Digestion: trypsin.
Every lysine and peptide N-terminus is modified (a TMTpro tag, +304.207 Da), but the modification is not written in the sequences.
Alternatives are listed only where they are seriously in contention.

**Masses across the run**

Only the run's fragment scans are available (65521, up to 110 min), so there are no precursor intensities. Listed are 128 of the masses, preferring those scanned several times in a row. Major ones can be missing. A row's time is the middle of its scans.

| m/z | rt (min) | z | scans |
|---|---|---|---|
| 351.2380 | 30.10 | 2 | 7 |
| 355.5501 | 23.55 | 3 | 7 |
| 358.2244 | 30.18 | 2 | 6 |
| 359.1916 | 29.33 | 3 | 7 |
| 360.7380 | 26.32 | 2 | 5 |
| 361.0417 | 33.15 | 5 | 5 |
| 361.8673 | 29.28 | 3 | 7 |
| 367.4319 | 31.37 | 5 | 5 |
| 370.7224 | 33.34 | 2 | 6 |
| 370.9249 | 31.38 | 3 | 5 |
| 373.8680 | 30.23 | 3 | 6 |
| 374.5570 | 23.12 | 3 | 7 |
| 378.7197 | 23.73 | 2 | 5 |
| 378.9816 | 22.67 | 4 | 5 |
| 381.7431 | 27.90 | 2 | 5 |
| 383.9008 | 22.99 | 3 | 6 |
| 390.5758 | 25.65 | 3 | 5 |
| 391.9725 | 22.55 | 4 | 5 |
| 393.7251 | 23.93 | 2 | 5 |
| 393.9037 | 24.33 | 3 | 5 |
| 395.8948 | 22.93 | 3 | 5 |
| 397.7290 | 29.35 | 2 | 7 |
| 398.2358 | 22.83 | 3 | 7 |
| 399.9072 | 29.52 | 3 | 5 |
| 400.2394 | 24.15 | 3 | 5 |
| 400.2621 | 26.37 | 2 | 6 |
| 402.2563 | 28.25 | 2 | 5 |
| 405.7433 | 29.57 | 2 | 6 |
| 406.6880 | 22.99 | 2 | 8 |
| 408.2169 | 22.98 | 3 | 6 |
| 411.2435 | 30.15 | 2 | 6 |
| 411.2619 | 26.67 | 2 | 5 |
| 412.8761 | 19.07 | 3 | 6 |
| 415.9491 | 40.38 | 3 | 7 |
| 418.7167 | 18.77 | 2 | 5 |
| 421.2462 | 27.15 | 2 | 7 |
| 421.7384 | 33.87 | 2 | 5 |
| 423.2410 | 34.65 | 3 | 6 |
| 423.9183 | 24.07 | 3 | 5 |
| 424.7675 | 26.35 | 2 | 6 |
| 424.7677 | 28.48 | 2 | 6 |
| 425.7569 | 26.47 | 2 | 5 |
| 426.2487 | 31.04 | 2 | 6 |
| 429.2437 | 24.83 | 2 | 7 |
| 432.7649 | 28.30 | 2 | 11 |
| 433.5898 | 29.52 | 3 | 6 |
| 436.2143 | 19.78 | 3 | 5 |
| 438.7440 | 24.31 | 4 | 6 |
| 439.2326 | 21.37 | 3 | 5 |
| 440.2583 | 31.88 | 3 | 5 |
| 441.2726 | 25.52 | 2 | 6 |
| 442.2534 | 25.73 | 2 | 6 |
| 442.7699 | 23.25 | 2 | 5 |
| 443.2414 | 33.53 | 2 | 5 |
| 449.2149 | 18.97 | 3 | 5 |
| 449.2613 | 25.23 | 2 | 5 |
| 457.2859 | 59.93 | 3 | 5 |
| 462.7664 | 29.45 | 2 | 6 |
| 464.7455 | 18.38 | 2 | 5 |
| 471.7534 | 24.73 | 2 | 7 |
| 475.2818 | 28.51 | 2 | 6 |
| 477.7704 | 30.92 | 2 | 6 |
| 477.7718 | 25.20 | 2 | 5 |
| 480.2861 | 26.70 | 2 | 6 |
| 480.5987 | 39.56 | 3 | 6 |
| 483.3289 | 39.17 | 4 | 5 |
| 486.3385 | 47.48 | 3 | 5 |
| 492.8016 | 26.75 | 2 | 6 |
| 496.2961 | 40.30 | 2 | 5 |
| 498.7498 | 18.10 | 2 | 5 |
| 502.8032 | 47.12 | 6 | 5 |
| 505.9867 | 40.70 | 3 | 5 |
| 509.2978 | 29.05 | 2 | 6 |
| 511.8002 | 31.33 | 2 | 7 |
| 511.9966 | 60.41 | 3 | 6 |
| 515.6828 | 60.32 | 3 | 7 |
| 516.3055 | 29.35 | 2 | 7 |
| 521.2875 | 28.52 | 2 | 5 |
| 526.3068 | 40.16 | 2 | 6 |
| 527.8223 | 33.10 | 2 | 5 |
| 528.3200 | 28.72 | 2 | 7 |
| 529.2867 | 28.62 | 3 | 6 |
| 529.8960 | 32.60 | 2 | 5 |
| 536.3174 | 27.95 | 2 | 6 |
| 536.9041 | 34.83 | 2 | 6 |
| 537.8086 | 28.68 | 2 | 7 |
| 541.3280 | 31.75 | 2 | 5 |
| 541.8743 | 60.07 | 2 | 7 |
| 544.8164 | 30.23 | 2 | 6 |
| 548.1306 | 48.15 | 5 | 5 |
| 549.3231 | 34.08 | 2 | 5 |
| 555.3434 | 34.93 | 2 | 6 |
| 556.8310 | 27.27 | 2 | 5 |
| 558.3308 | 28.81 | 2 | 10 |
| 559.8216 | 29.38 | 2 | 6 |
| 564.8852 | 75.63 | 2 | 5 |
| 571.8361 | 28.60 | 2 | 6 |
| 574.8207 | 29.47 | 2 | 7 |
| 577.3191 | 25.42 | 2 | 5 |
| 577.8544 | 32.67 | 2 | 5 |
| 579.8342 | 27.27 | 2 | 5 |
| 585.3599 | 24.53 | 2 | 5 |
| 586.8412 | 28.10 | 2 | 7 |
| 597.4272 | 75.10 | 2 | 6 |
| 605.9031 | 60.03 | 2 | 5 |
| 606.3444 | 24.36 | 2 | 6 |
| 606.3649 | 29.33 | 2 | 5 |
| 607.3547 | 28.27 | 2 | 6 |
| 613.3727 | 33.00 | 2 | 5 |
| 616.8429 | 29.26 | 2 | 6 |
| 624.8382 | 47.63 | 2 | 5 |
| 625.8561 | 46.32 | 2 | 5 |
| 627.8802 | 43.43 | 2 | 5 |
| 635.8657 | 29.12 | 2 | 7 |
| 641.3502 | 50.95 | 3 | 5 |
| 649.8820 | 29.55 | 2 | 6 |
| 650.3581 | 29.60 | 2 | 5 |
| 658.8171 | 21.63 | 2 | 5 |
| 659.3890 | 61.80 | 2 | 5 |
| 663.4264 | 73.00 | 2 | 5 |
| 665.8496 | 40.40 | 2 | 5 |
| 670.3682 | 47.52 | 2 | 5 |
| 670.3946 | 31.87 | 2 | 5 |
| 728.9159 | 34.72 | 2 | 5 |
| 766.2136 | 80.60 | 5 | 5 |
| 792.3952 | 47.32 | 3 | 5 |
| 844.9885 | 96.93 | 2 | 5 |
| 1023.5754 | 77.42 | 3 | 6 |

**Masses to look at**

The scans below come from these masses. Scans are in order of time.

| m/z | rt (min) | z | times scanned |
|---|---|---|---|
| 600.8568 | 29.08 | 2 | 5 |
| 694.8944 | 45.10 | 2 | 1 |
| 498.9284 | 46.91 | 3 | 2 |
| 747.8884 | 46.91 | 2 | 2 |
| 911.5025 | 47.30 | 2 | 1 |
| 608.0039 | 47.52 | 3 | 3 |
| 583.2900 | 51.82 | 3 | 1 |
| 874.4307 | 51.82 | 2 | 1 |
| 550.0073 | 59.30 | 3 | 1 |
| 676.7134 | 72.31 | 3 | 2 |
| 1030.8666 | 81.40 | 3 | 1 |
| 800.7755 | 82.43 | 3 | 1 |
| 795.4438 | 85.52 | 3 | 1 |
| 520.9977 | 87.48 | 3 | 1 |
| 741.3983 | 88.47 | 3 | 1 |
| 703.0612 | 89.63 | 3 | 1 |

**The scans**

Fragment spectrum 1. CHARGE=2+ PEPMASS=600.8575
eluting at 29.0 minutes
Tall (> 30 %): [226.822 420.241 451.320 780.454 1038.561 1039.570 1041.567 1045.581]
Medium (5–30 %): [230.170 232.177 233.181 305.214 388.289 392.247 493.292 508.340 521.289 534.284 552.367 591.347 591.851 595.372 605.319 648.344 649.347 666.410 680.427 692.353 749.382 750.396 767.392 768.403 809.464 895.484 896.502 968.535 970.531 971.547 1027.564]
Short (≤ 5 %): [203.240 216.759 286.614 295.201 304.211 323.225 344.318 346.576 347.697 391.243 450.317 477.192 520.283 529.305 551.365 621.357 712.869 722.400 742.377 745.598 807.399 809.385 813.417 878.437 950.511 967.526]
Rank 1: no peptide assigned

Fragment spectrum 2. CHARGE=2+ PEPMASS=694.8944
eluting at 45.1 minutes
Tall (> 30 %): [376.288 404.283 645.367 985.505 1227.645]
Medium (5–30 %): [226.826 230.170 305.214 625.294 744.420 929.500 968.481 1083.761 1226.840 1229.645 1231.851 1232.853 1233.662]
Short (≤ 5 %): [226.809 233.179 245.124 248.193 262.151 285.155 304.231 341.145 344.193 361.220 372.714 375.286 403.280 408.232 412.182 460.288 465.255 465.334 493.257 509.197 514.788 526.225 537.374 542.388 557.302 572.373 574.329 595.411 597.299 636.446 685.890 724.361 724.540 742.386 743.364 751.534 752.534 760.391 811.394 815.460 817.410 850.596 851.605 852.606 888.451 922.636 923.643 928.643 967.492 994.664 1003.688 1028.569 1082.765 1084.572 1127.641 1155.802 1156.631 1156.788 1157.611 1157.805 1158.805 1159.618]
Rank 1: VPAGDANVVSR, probability 0.99
Ions assigned: y_2 (262.151), y_3 (361.220), y_4 (460.288), y_5 (574.329), y_6 (645.367), y_7 (760.391), y_8 (817.410), y_9 (888.451), y_10 (985.505), y_10^2+ (493.257), b_1 (404.283), b_3 (572.373), b_5 (744.420), b_6 (815.460), b_7 (929.500), b_8 (1028.569), b_9 (1127.641), y_2-17 (245.124), y_3-17 (344.193), y_5-17 (557.302), y_7-18 (742.386), y_7-17 (743.364), y_10-18 (967.492), y_10-17 (968.481), a_1 (376.288), parent-18^2+ (685.890), int. ANV (285.155), int. PAGD (341.145), int. PAGDA (412.182), int. PAGDAN (526.225), cleaved tag (305.214)

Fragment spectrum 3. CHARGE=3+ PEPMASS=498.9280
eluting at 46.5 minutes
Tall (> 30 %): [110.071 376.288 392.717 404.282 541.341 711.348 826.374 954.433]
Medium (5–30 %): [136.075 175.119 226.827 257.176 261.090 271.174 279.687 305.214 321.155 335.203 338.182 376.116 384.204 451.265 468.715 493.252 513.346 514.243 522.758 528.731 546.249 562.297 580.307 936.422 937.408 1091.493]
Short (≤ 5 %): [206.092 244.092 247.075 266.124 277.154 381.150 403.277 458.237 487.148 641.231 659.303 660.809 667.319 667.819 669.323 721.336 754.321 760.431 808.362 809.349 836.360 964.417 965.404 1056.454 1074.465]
Rank 1: VHQDMELYR, probability 0.99
Ions assigned: y_1 (175.119), y_2 (338.182), y_3 (451.265), y_4 (580.307), y_5 (711.348), y_6 (826.374), y_7 (954.433), y_8 (1091.493), y_8^2+ (546.249), b_1 (404.282), b_2 (541.341), b_2^2+ (271.174), b_3^2+ (335.203), b_4^2+ (392.717), b_5^2+ (458.237), b_6^2+ (522.758), y_2-17 (321.155), y_4-18 (562.297), y_6-18 (808.362), y_6-17 (809.349), y_7-18 (936.422), y_7-17 (937.408), y_7-18^2+ (468.715), y_8-17 (1074.465), b_4-17^2+ (384.204), b_6-17^2+ (514.243), a_1 (376.288), a_2 (513.346), parent-17^3+ (493.252), int. QD (244.092), int. DM (247.075), int. ME (261.090), int. HQ (266.124), int. LY (277.154), int. DME (376.116), int. HQD (381.150), immonium H (110.071), immonium Y (136.075), cleaved tag (305.214)

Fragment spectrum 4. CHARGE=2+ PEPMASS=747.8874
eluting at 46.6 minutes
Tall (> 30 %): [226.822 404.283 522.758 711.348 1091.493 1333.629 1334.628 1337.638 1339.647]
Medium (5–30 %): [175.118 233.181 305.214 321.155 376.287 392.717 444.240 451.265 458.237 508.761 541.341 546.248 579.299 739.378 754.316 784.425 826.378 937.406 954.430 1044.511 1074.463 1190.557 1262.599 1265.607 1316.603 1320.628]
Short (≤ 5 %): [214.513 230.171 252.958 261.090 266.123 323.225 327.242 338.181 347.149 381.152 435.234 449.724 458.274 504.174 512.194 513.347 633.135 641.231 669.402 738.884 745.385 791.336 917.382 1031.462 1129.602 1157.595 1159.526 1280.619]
The same neutral mass as scan 3, in a different charge state and at about the same time. The peaks in common include that scan's y_1, y_2, y_3, y_5, y_6, y_7, y_8 and y_8^2+.
Rank 1: VHQDMELYR, probability 0.99
Ions assigned: y_1 (175.118), y_2 (338.181), y_3 (451.265), y_5 (711.348), y_6 (826.378), y_7 (954.430), y_8 (1091.493), y_8^2+ (546.248), b_1 (404.283), b_2 (541.341), b_3 (669.402), b_4 (784.425), b_4^2+ (392.717), b_5^2+ (458.237), b_6 (1044.511), b_6^2+ (522.758), b_7 (1157.595), b_7^2+ (579.299), y_2-17 (321.155), y_7-17 (937.406), y_8-17 (1074.463), b_5-17^2+ (449.724), a_1 (376.287), a_2 (513.347), a_7 (1129.602), parent-18^2+ (738.884), parent-17^2+ (739.378), int. ME (261.090), int. HQ (266.123), int. HQD (381.152), int. QDME (504.174), int. HQDM (512.194), cleaved tag (305.214)

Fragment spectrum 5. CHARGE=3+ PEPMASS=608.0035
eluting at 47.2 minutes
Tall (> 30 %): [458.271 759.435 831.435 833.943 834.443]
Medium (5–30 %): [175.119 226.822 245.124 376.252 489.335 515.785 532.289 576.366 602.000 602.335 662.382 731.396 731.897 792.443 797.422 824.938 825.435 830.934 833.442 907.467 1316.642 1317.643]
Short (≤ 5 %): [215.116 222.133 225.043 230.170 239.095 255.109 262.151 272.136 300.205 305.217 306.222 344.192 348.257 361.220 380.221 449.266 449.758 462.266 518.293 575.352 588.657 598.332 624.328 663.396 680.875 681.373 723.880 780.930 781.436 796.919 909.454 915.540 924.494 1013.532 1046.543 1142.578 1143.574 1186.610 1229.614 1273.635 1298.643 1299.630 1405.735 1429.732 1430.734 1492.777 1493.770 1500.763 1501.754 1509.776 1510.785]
Rank 1: AISSEDRPSLTVSR, probability 0.99
Ions assigned: y_1 (175.119), y_2 (262.151), y_3 (361.220), y_4 (462.266), y_5 (575.352), y_6 (662.382), y_7 (759.435), y_7^2+ (380.221), y_8 (915.540), y_8^2+ (458.271), y_9^2+ (515.785), y_13^2+ (723.880), b_1 (376.252), b_2 (489.335), b_3 (576.366), b_4 (663.396), b_5 (792.443), b_6 (907.467), b_7^2+ (532.289), b_9^2+ (624.328), b_10^2+ (680.875), b_11^2+ (731.396), b_12^2+ (780.930), y_2-17 (245.124), y_3-17 (344.192), y_8-18^2+ (449.266), y_8-17^2+ (449.758), y_9-17 (1013.532), y_10-17 (1142.578), y_11-17 (1229.614), y_12-17 (1316.642), y_13-17 (1429.732), b_7-17 (1046.543), a_1 (348.257), parent-18^3+ (602.000), cleaved tag (305.217), parent-18^3+ iso1 (602.335), b_10^2+ iso1 (681.373), b_11^2+ iso1 (731.897), b_12^2+ iso1 (781.436), y_10-17 iso1 (1143.574), y_12-17 iso1 (1317.643), y_13-17 iso1 (1430.734)

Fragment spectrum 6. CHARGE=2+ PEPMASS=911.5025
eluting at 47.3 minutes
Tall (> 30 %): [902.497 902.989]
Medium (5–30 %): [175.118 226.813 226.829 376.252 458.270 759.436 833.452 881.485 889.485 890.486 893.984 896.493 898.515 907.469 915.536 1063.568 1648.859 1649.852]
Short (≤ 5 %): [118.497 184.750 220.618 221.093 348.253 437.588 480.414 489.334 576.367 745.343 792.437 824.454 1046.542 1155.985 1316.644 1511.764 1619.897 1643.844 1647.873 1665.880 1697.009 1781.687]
The same neutral mass as scan 5, in a different charge state and at about the same time. The peaks in common include scan 5's b_2, b_3, b_5, b_6, y_1, y_7, y_8 and y_8^2+.
Rank 1: AISSEDRPSLTVSR, probability 0.99
Ions assigned: y_1 (175.118), y_7 (759.436), y_8 (915.536), y_8^2+ (458.270), b_1 (376.252), b_2 (489.334), b_3 (576.367), b_5 (792.437), b_6 (907.469), b_7 (1063.568), b_13 (1647.873), b_13^2+ (824.454), y_8-17 (898.515), y_12-17 (1316.644), b_7-17 (1046.542), a_1 (348.253), a_13 (1619.897), parent-18^2+ (902.497), parent-17^2+ (902.989)

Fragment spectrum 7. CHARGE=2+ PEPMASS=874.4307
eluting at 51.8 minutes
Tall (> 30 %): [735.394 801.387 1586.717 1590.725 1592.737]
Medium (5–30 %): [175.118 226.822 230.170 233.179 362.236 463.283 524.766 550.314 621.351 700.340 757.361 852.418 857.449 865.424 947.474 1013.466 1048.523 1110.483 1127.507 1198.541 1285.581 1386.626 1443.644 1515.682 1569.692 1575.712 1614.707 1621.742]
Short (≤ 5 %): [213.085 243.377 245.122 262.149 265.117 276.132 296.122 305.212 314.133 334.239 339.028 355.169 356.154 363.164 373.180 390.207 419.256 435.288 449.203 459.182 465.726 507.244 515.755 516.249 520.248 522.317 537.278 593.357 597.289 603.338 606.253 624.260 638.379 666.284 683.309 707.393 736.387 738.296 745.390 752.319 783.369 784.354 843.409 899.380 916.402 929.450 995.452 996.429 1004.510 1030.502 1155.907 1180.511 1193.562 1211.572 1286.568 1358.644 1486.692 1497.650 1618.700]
Rank 1: GTSANPDTYFQSR, probability 0.99
Ions assigned: y_1 (175.118), y_2 (262.149), y_3 (390.207), y_4 (537.278), y_5 (700.340), y_6 (801.387), y_7 (916.402), y_8 (1013.466), y_8^2+ (507.244), y_9 (1127.507), y_10 (1198.541), y_11 (1285.581), y_12 (1386.626), b_1 (362.236), b_2 (463.283), b_3 (550.314), b_4 (621.351), b_5 (735.394), b_7 (947.474), b_8 (1048.523), b_9 (1211.572), b_10 (1358.644), b_11 (1486.692), y_2-17 (245.122), y_3-17 (373.180), y_4-17 (520.248), y_5-17 (683.309), y_6-18 (783.369), y_6-17 (784.354), y_7-17 (899.380), y_8-18 (995.452), y_8-17 (996.429), y_9-17 (1110.483), b_4-18 (603.338), b_7-18 (929.450), b_8-18 (1030.502), b_9-18 (1193.562), a_1 (334.239), a_2 (435.288), a_3 (522.317), a_4 (593.357), parent-18^2+ (865.424), int. PD (213.085), int. TY (265.117), int. FQ (276.132), int. PDT-18 (296.122), int. PDT (314.133), int. FQS (363.164), int. PDTYFQ (752.319), cleaved tag (305.212)

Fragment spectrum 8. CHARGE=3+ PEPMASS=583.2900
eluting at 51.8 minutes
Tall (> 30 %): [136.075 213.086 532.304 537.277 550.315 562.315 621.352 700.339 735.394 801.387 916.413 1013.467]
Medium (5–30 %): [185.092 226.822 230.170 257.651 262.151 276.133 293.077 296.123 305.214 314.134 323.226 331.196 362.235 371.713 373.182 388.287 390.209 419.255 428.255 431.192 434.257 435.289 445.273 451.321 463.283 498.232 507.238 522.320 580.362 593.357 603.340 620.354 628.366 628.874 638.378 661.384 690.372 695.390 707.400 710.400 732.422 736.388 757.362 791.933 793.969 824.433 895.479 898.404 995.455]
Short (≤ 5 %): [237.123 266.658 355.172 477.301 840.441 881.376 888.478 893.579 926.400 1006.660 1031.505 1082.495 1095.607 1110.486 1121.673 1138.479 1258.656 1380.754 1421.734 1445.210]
The same neutral mass as scan 7, in a different charge state and at about the same time. Recurring here: that scan's y_2, y_3, y_4, y_5, y_6, y_7, y_8 and y_8^2+.
Rank 1: GTSANPDTYFQSR, probability 0.99
Ions assigned: y_2 (262.151), y_3 (390.209), y_4 (537.277), y_5 (700.339), y_6 (801.387), y_7 (916.413), y_8 (1013.467), y_8^2+ (507.238), b_1 (362.235), b_2 (463.283), b_3 (550.315), b_4 (621.352), b_5 (735.394), y_3-17 (373.182), y_7-18 (898.404), y_8-18 (995.455), y_8-18^2+ (498.232), y_9-17 (1110.486), b_2-18 (445.273), b_3-18 (532.304), b_4-18 (603.340), a_2 (435.289), a_3 (522.320), a_4 (593.357), a_5 (707.400), int. PD-28 (185.092), int. PD (213.086), int. FQ (276.133), int. PDT-18 (296.123), int. PDT (314.134), immonium Y (136.075), cleaved tag (305.214)

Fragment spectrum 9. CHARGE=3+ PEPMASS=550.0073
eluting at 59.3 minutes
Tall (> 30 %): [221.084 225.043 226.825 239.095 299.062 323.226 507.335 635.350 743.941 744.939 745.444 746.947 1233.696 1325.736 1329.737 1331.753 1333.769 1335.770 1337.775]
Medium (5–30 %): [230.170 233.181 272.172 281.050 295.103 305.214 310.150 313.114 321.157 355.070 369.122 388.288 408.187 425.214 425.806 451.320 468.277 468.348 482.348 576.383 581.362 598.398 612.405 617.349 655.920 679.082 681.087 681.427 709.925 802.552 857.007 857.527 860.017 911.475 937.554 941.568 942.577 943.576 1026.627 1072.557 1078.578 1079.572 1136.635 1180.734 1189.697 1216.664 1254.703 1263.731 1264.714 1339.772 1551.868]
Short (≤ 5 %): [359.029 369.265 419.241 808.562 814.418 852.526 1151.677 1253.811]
Rank 1: YLKPISYR, probability 0.90
Ions assigned: y_3 (425.214), y_5 (635.350), y_7 (1180.734), b_1 (468.277), b_2 (581.362), b_3^2+ (507.335), b_5^2+ (612.405), b_6^2+ (655.920), y_2-17 (321.157), y_3-17 (408.187), cleaved tag (305.214)

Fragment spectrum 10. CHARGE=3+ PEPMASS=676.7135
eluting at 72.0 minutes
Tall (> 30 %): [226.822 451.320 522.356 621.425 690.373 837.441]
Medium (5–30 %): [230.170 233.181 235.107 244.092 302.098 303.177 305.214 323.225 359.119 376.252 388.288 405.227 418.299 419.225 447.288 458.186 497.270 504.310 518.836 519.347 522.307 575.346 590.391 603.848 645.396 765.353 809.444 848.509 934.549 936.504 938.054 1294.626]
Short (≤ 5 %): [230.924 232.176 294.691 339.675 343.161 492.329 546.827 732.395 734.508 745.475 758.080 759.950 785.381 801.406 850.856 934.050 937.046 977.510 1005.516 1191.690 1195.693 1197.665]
Rank 1: AAGADFVGADDLVAK, probability 0.99
Ions assigned: y_1 (451.320), y_2 (522.356), y_3 (621.425), y_4 (734.508), y_9 (1191.690), b_1 (376.252), b_2 (447.288), b_3 (504.310), b_4 (575.346), b_5 (690.373), b_6 (837.441), b_7 (936.504), b_11 (1294.626), a_6 (809.444), int. GAD (244.092), int. ADD (302.098), int. VGAD (343.161), int. GADD (359.119), cleaved tag (305.214)

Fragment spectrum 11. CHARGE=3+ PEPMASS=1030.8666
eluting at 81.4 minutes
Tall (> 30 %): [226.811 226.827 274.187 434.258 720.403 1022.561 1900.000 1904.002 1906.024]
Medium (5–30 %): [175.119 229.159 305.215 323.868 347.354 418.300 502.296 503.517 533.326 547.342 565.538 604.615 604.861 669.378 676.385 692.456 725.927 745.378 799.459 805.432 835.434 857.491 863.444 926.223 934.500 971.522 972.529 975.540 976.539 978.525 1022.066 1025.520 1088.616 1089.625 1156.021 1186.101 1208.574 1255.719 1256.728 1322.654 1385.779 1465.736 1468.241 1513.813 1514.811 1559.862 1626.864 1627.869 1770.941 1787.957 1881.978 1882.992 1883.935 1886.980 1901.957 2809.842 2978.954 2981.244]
Rank 1: IDQKDELFGDNASDVN[+0.9840]GFEVLR, probability 0.99
Ions assigned: y_1 (175.119), y_6 (720.403), y_7 (835.434), y_8 (934.500), b_1 (418.300), b_2 (533.326), b_4^2+ (547.342), b_5^2+ (604.861), b_6^2+ (669.378), b_7^2+ (725.927), b_8^2+ (799.459), b_16^2+ (1186.101), cleaved tag (305.215)

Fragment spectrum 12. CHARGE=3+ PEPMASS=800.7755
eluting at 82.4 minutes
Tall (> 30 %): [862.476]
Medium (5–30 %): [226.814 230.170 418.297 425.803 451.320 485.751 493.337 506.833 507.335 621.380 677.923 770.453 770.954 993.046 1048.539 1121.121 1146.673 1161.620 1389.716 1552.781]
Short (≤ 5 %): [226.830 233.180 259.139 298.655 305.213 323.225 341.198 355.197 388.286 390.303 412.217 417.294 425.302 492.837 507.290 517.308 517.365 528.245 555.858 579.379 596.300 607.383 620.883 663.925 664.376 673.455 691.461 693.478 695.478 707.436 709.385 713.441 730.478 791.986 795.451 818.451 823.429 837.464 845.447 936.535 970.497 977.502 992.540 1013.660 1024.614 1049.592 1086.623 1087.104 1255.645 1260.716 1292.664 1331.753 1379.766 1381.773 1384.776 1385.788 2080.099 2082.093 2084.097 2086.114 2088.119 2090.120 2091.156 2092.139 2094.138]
Rank 1: M[+15.9949]SGINFVANPLVNIHLQGR, probability 0.90
Ions assigned: y_7 (837.464), y_8 (936.535), y_10 (1146.673), y_11 (1260.716), y_12 (1331.753), b_3 (596.300), b_4 (709.385), b_5 (823.429), b_6 (970.497), cleaved tag (305.213)
Likely interfering peptide: IKYPMLADPTFQLTR (3+, m/z 801.46): y_4 (517.308), y_5 (664.376), y_7 (862.476), y_8 (977.502), b_3 (1013.660), y_9 (1048.539), y_10 (1161.620), y_11 (1292.664), y_12 (1389.716), y_13 (1552.781)

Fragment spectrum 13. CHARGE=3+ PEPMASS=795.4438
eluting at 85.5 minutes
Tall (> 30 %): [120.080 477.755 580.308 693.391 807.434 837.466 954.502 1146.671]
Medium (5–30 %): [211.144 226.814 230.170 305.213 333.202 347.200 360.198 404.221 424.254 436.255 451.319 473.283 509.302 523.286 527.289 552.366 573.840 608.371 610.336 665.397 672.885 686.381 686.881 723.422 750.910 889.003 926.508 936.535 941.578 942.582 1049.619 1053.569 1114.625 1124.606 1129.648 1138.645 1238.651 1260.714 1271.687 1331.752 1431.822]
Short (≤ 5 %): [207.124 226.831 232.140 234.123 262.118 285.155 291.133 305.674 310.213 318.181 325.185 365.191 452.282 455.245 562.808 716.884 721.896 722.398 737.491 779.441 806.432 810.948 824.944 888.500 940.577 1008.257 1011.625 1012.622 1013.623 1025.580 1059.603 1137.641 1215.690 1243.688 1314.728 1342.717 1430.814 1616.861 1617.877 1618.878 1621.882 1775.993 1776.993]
Against scan 12, this peptide measures about 16.00 Da lighter. The peaks in common include scan 12's y_7, y_8, y_10, y_11 and y_12. Shifted by that mass: scan 12's b_3 to 580.308, b_4 to 693.391, b_5 to 807.434, b_6 to 954.502.
Rank 1: MSGINFVANPLVNIHLQGR, probability 0.99
Ions assigned: y_2 (232.140), y_3 (360.198), y_4 (473.283), y_5 (610.336), y_5^2+ (305.674), y_6 (723.422), y_7 (837.466), y_8 (936.535), y_9 (1049.619), y_10 (1146.671), y_10^2+ (573.840), y_11 (1260.714), y_12 (1331.752), y_13 (1430.814), b_1 (436.255), b_2 (523.286), b_3 (580.308), b_4 (693.391), b_5 (807.434), b_6 (954.502), b_7 (1053.569), b_8 (1124.606), b_9 (1238.651), y_10-17 (1129.648), y_11-17 (1243.688), y_12-17 (1314.728), a_4 (665.397), a_5 (779.441), a_6 (926.508), a_7 (1025.580), int. PL (211.144), int. NF-28 (234.123), int. NF (262.118), int. GIN (285.155), int. PLV (310.213), int. FVA (318.181), int. NPL (325.185), int. NIH (365.191), int. NPLV (424.254), immonium F (120.080), cleaved tag (305.213)

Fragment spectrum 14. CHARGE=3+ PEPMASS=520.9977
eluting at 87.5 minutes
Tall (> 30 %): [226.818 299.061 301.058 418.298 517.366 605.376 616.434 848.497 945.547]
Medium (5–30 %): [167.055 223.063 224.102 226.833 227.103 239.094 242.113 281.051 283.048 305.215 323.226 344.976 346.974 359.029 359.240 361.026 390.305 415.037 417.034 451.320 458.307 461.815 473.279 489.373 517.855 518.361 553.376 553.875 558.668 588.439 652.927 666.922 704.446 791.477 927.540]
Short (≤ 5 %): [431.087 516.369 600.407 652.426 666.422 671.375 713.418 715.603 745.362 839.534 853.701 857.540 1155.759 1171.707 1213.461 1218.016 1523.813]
Rank 1: LVVPGSVFVAIR, probability 0.99
Ions assigned: y_3 (359.240), y_4 (458.307), y_5 (605.376), y_6 (704.446), y_7 (791.477), y_8 (848.497), y_9 (945.547), y_9^2+ (473.279), b_1 (418.298), b_2 (517.366), b_3 (616.434), b_6 (857.540), y_9-18 (927.540), b_6-18 (839.534), a_1 (390.305), a_2 (489.373), a_3 (588.439), int. PGS-18 (224.102), int. PGS (242.113), cleaved tag (305.215)

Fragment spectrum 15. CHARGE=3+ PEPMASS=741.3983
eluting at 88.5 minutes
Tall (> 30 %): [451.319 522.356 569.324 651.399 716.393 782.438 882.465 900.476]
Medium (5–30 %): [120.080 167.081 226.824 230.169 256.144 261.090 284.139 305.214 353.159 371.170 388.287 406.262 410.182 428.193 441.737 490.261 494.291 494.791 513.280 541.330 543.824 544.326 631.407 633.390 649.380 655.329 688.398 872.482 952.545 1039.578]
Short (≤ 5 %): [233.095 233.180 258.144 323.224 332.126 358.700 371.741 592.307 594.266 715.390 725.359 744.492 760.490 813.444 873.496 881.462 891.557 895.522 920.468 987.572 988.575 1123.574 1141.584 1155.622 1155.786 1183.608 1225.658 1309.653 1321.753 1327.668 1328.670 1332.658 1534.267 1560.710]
Rank 1: TYFPSPWSGLMEAK, probability 0.99
Ions assigned: y_1 (451.319), y_2 (522.356), y_3 (651.399), y_4 (782.438), y_5 (895.522), y_6 (952.545), y_7 (1039.578), y_8 (1225.658), b_1 (406.262), b_2 (569.324), b_3 (716.393), b_4 (813.444), b_5 (900.476), b_7 (1183.608), b_9 (1327.668), y_3-18 (633.390), b_5-18 (882.465), b_9-18 (1309.653), a_2 (541.330), a_3 (688.398), a_5 (872.482), int. ME-28 (233.095), int. PW-28 (256.144), int. SGL (258.144), int. ME (261.090), int. PW (284.139), int. MEA (332.126), int. SPW-18 (353.159), int. SPW (371.170), int. PWSG (428.193), immonium F (120.080), cleaved tag (305.214), b_9 iso1 (1328.670)

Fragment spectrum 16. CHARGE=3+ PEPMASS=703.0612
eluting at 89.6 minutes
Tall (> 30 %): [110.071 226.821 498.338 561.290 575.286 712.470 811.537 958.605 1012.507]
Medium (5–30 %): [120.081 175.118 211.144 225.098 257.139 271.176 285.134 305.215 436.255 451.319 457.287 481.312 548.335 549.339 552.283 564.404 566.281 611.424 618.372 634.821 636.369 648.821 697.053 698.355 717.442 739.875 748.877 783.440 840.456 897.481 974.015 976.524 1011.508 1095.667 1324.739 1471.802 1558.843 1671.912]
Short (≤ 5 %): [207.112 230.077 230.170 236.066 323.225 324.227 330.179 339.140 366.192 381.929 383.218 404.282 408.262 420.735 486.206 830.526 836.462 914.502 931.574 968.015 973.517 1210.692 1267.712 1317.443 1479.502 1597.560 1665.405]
Rank 1: MLSFGGDHFVTLPLLR, probability 0.99
Ions assigned: y_1 (175.118), y_4 (498.338), y_5 (611.424), y_6 (712.470), y_7 (811.537), y_8 (958.605), y_9 (1095.667), y_9^2+ (548.335), y_10 (1210.692), y_11 (1267.712), y_12 (1324.739), y_13 (1471.802), y_14 (1558.843), y_15 (1671.912), y_15^2+ (836.462), b_1 (436.255), b_2 (549.339), b_3 (636.369), b_4 (783.440), b_5 (840.456), b_6 (897.481), b_7 (1012.507), b_8^2+ (575.286), b_9^2+ (648.821), b_10^2+ (698.355), b_11^2+ (748.877), y_2-17 (271.176), y_4-17 (481.312), b_8-18^2+ (566.281), b_11-18^2+ (739.875), a_1 (408.262), parent-18^3+ (697.053), int. LP (211.144), int. GGD (230.077), int. HF-28 (257.139), int. HF (285.134), int. LPL (324.227), immonium H (110.071), immonium F (120.081), cleaved tag (305.215)

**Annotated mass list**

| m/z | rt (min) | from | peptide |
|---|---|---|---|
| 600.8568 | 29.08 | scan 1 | unknown |
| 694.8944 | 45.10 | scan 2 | VPAGDANVVSR |
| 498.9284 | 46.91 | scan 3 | VHQDMELYR |
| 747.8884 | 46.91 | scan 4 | VHQDMELYR |
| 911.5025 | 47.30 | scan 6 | AISSEDRPSLTVSR |
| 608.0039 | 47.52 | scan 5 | AISSEDRPSLTVSR |
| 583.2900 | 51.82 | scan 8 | GTSANPDTYFQSR |
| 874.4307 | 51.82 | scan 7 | GTSANPDTYFQSR |
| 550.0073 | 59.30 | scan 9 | YLKPISYR |
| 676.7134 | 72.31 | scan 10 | AAGADFVGADDLVAK |
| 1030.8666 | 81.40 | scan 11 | IDQKDELFGDNASDVN[+0.9840]GFEVLR |
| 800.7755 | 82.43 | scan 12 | M[+15.9949]SGINFVANPLVNIHLQGR |
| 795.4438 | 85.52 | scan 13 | MSGINFVANPLVNIHLQGR |
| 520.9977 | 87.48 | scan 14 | LVVPGSVFVAIR |
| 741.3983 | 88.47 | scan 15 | TYFPSPWSGLMEAK |
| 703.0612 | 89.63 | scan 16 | MLSFGGDHFVTLPLLR |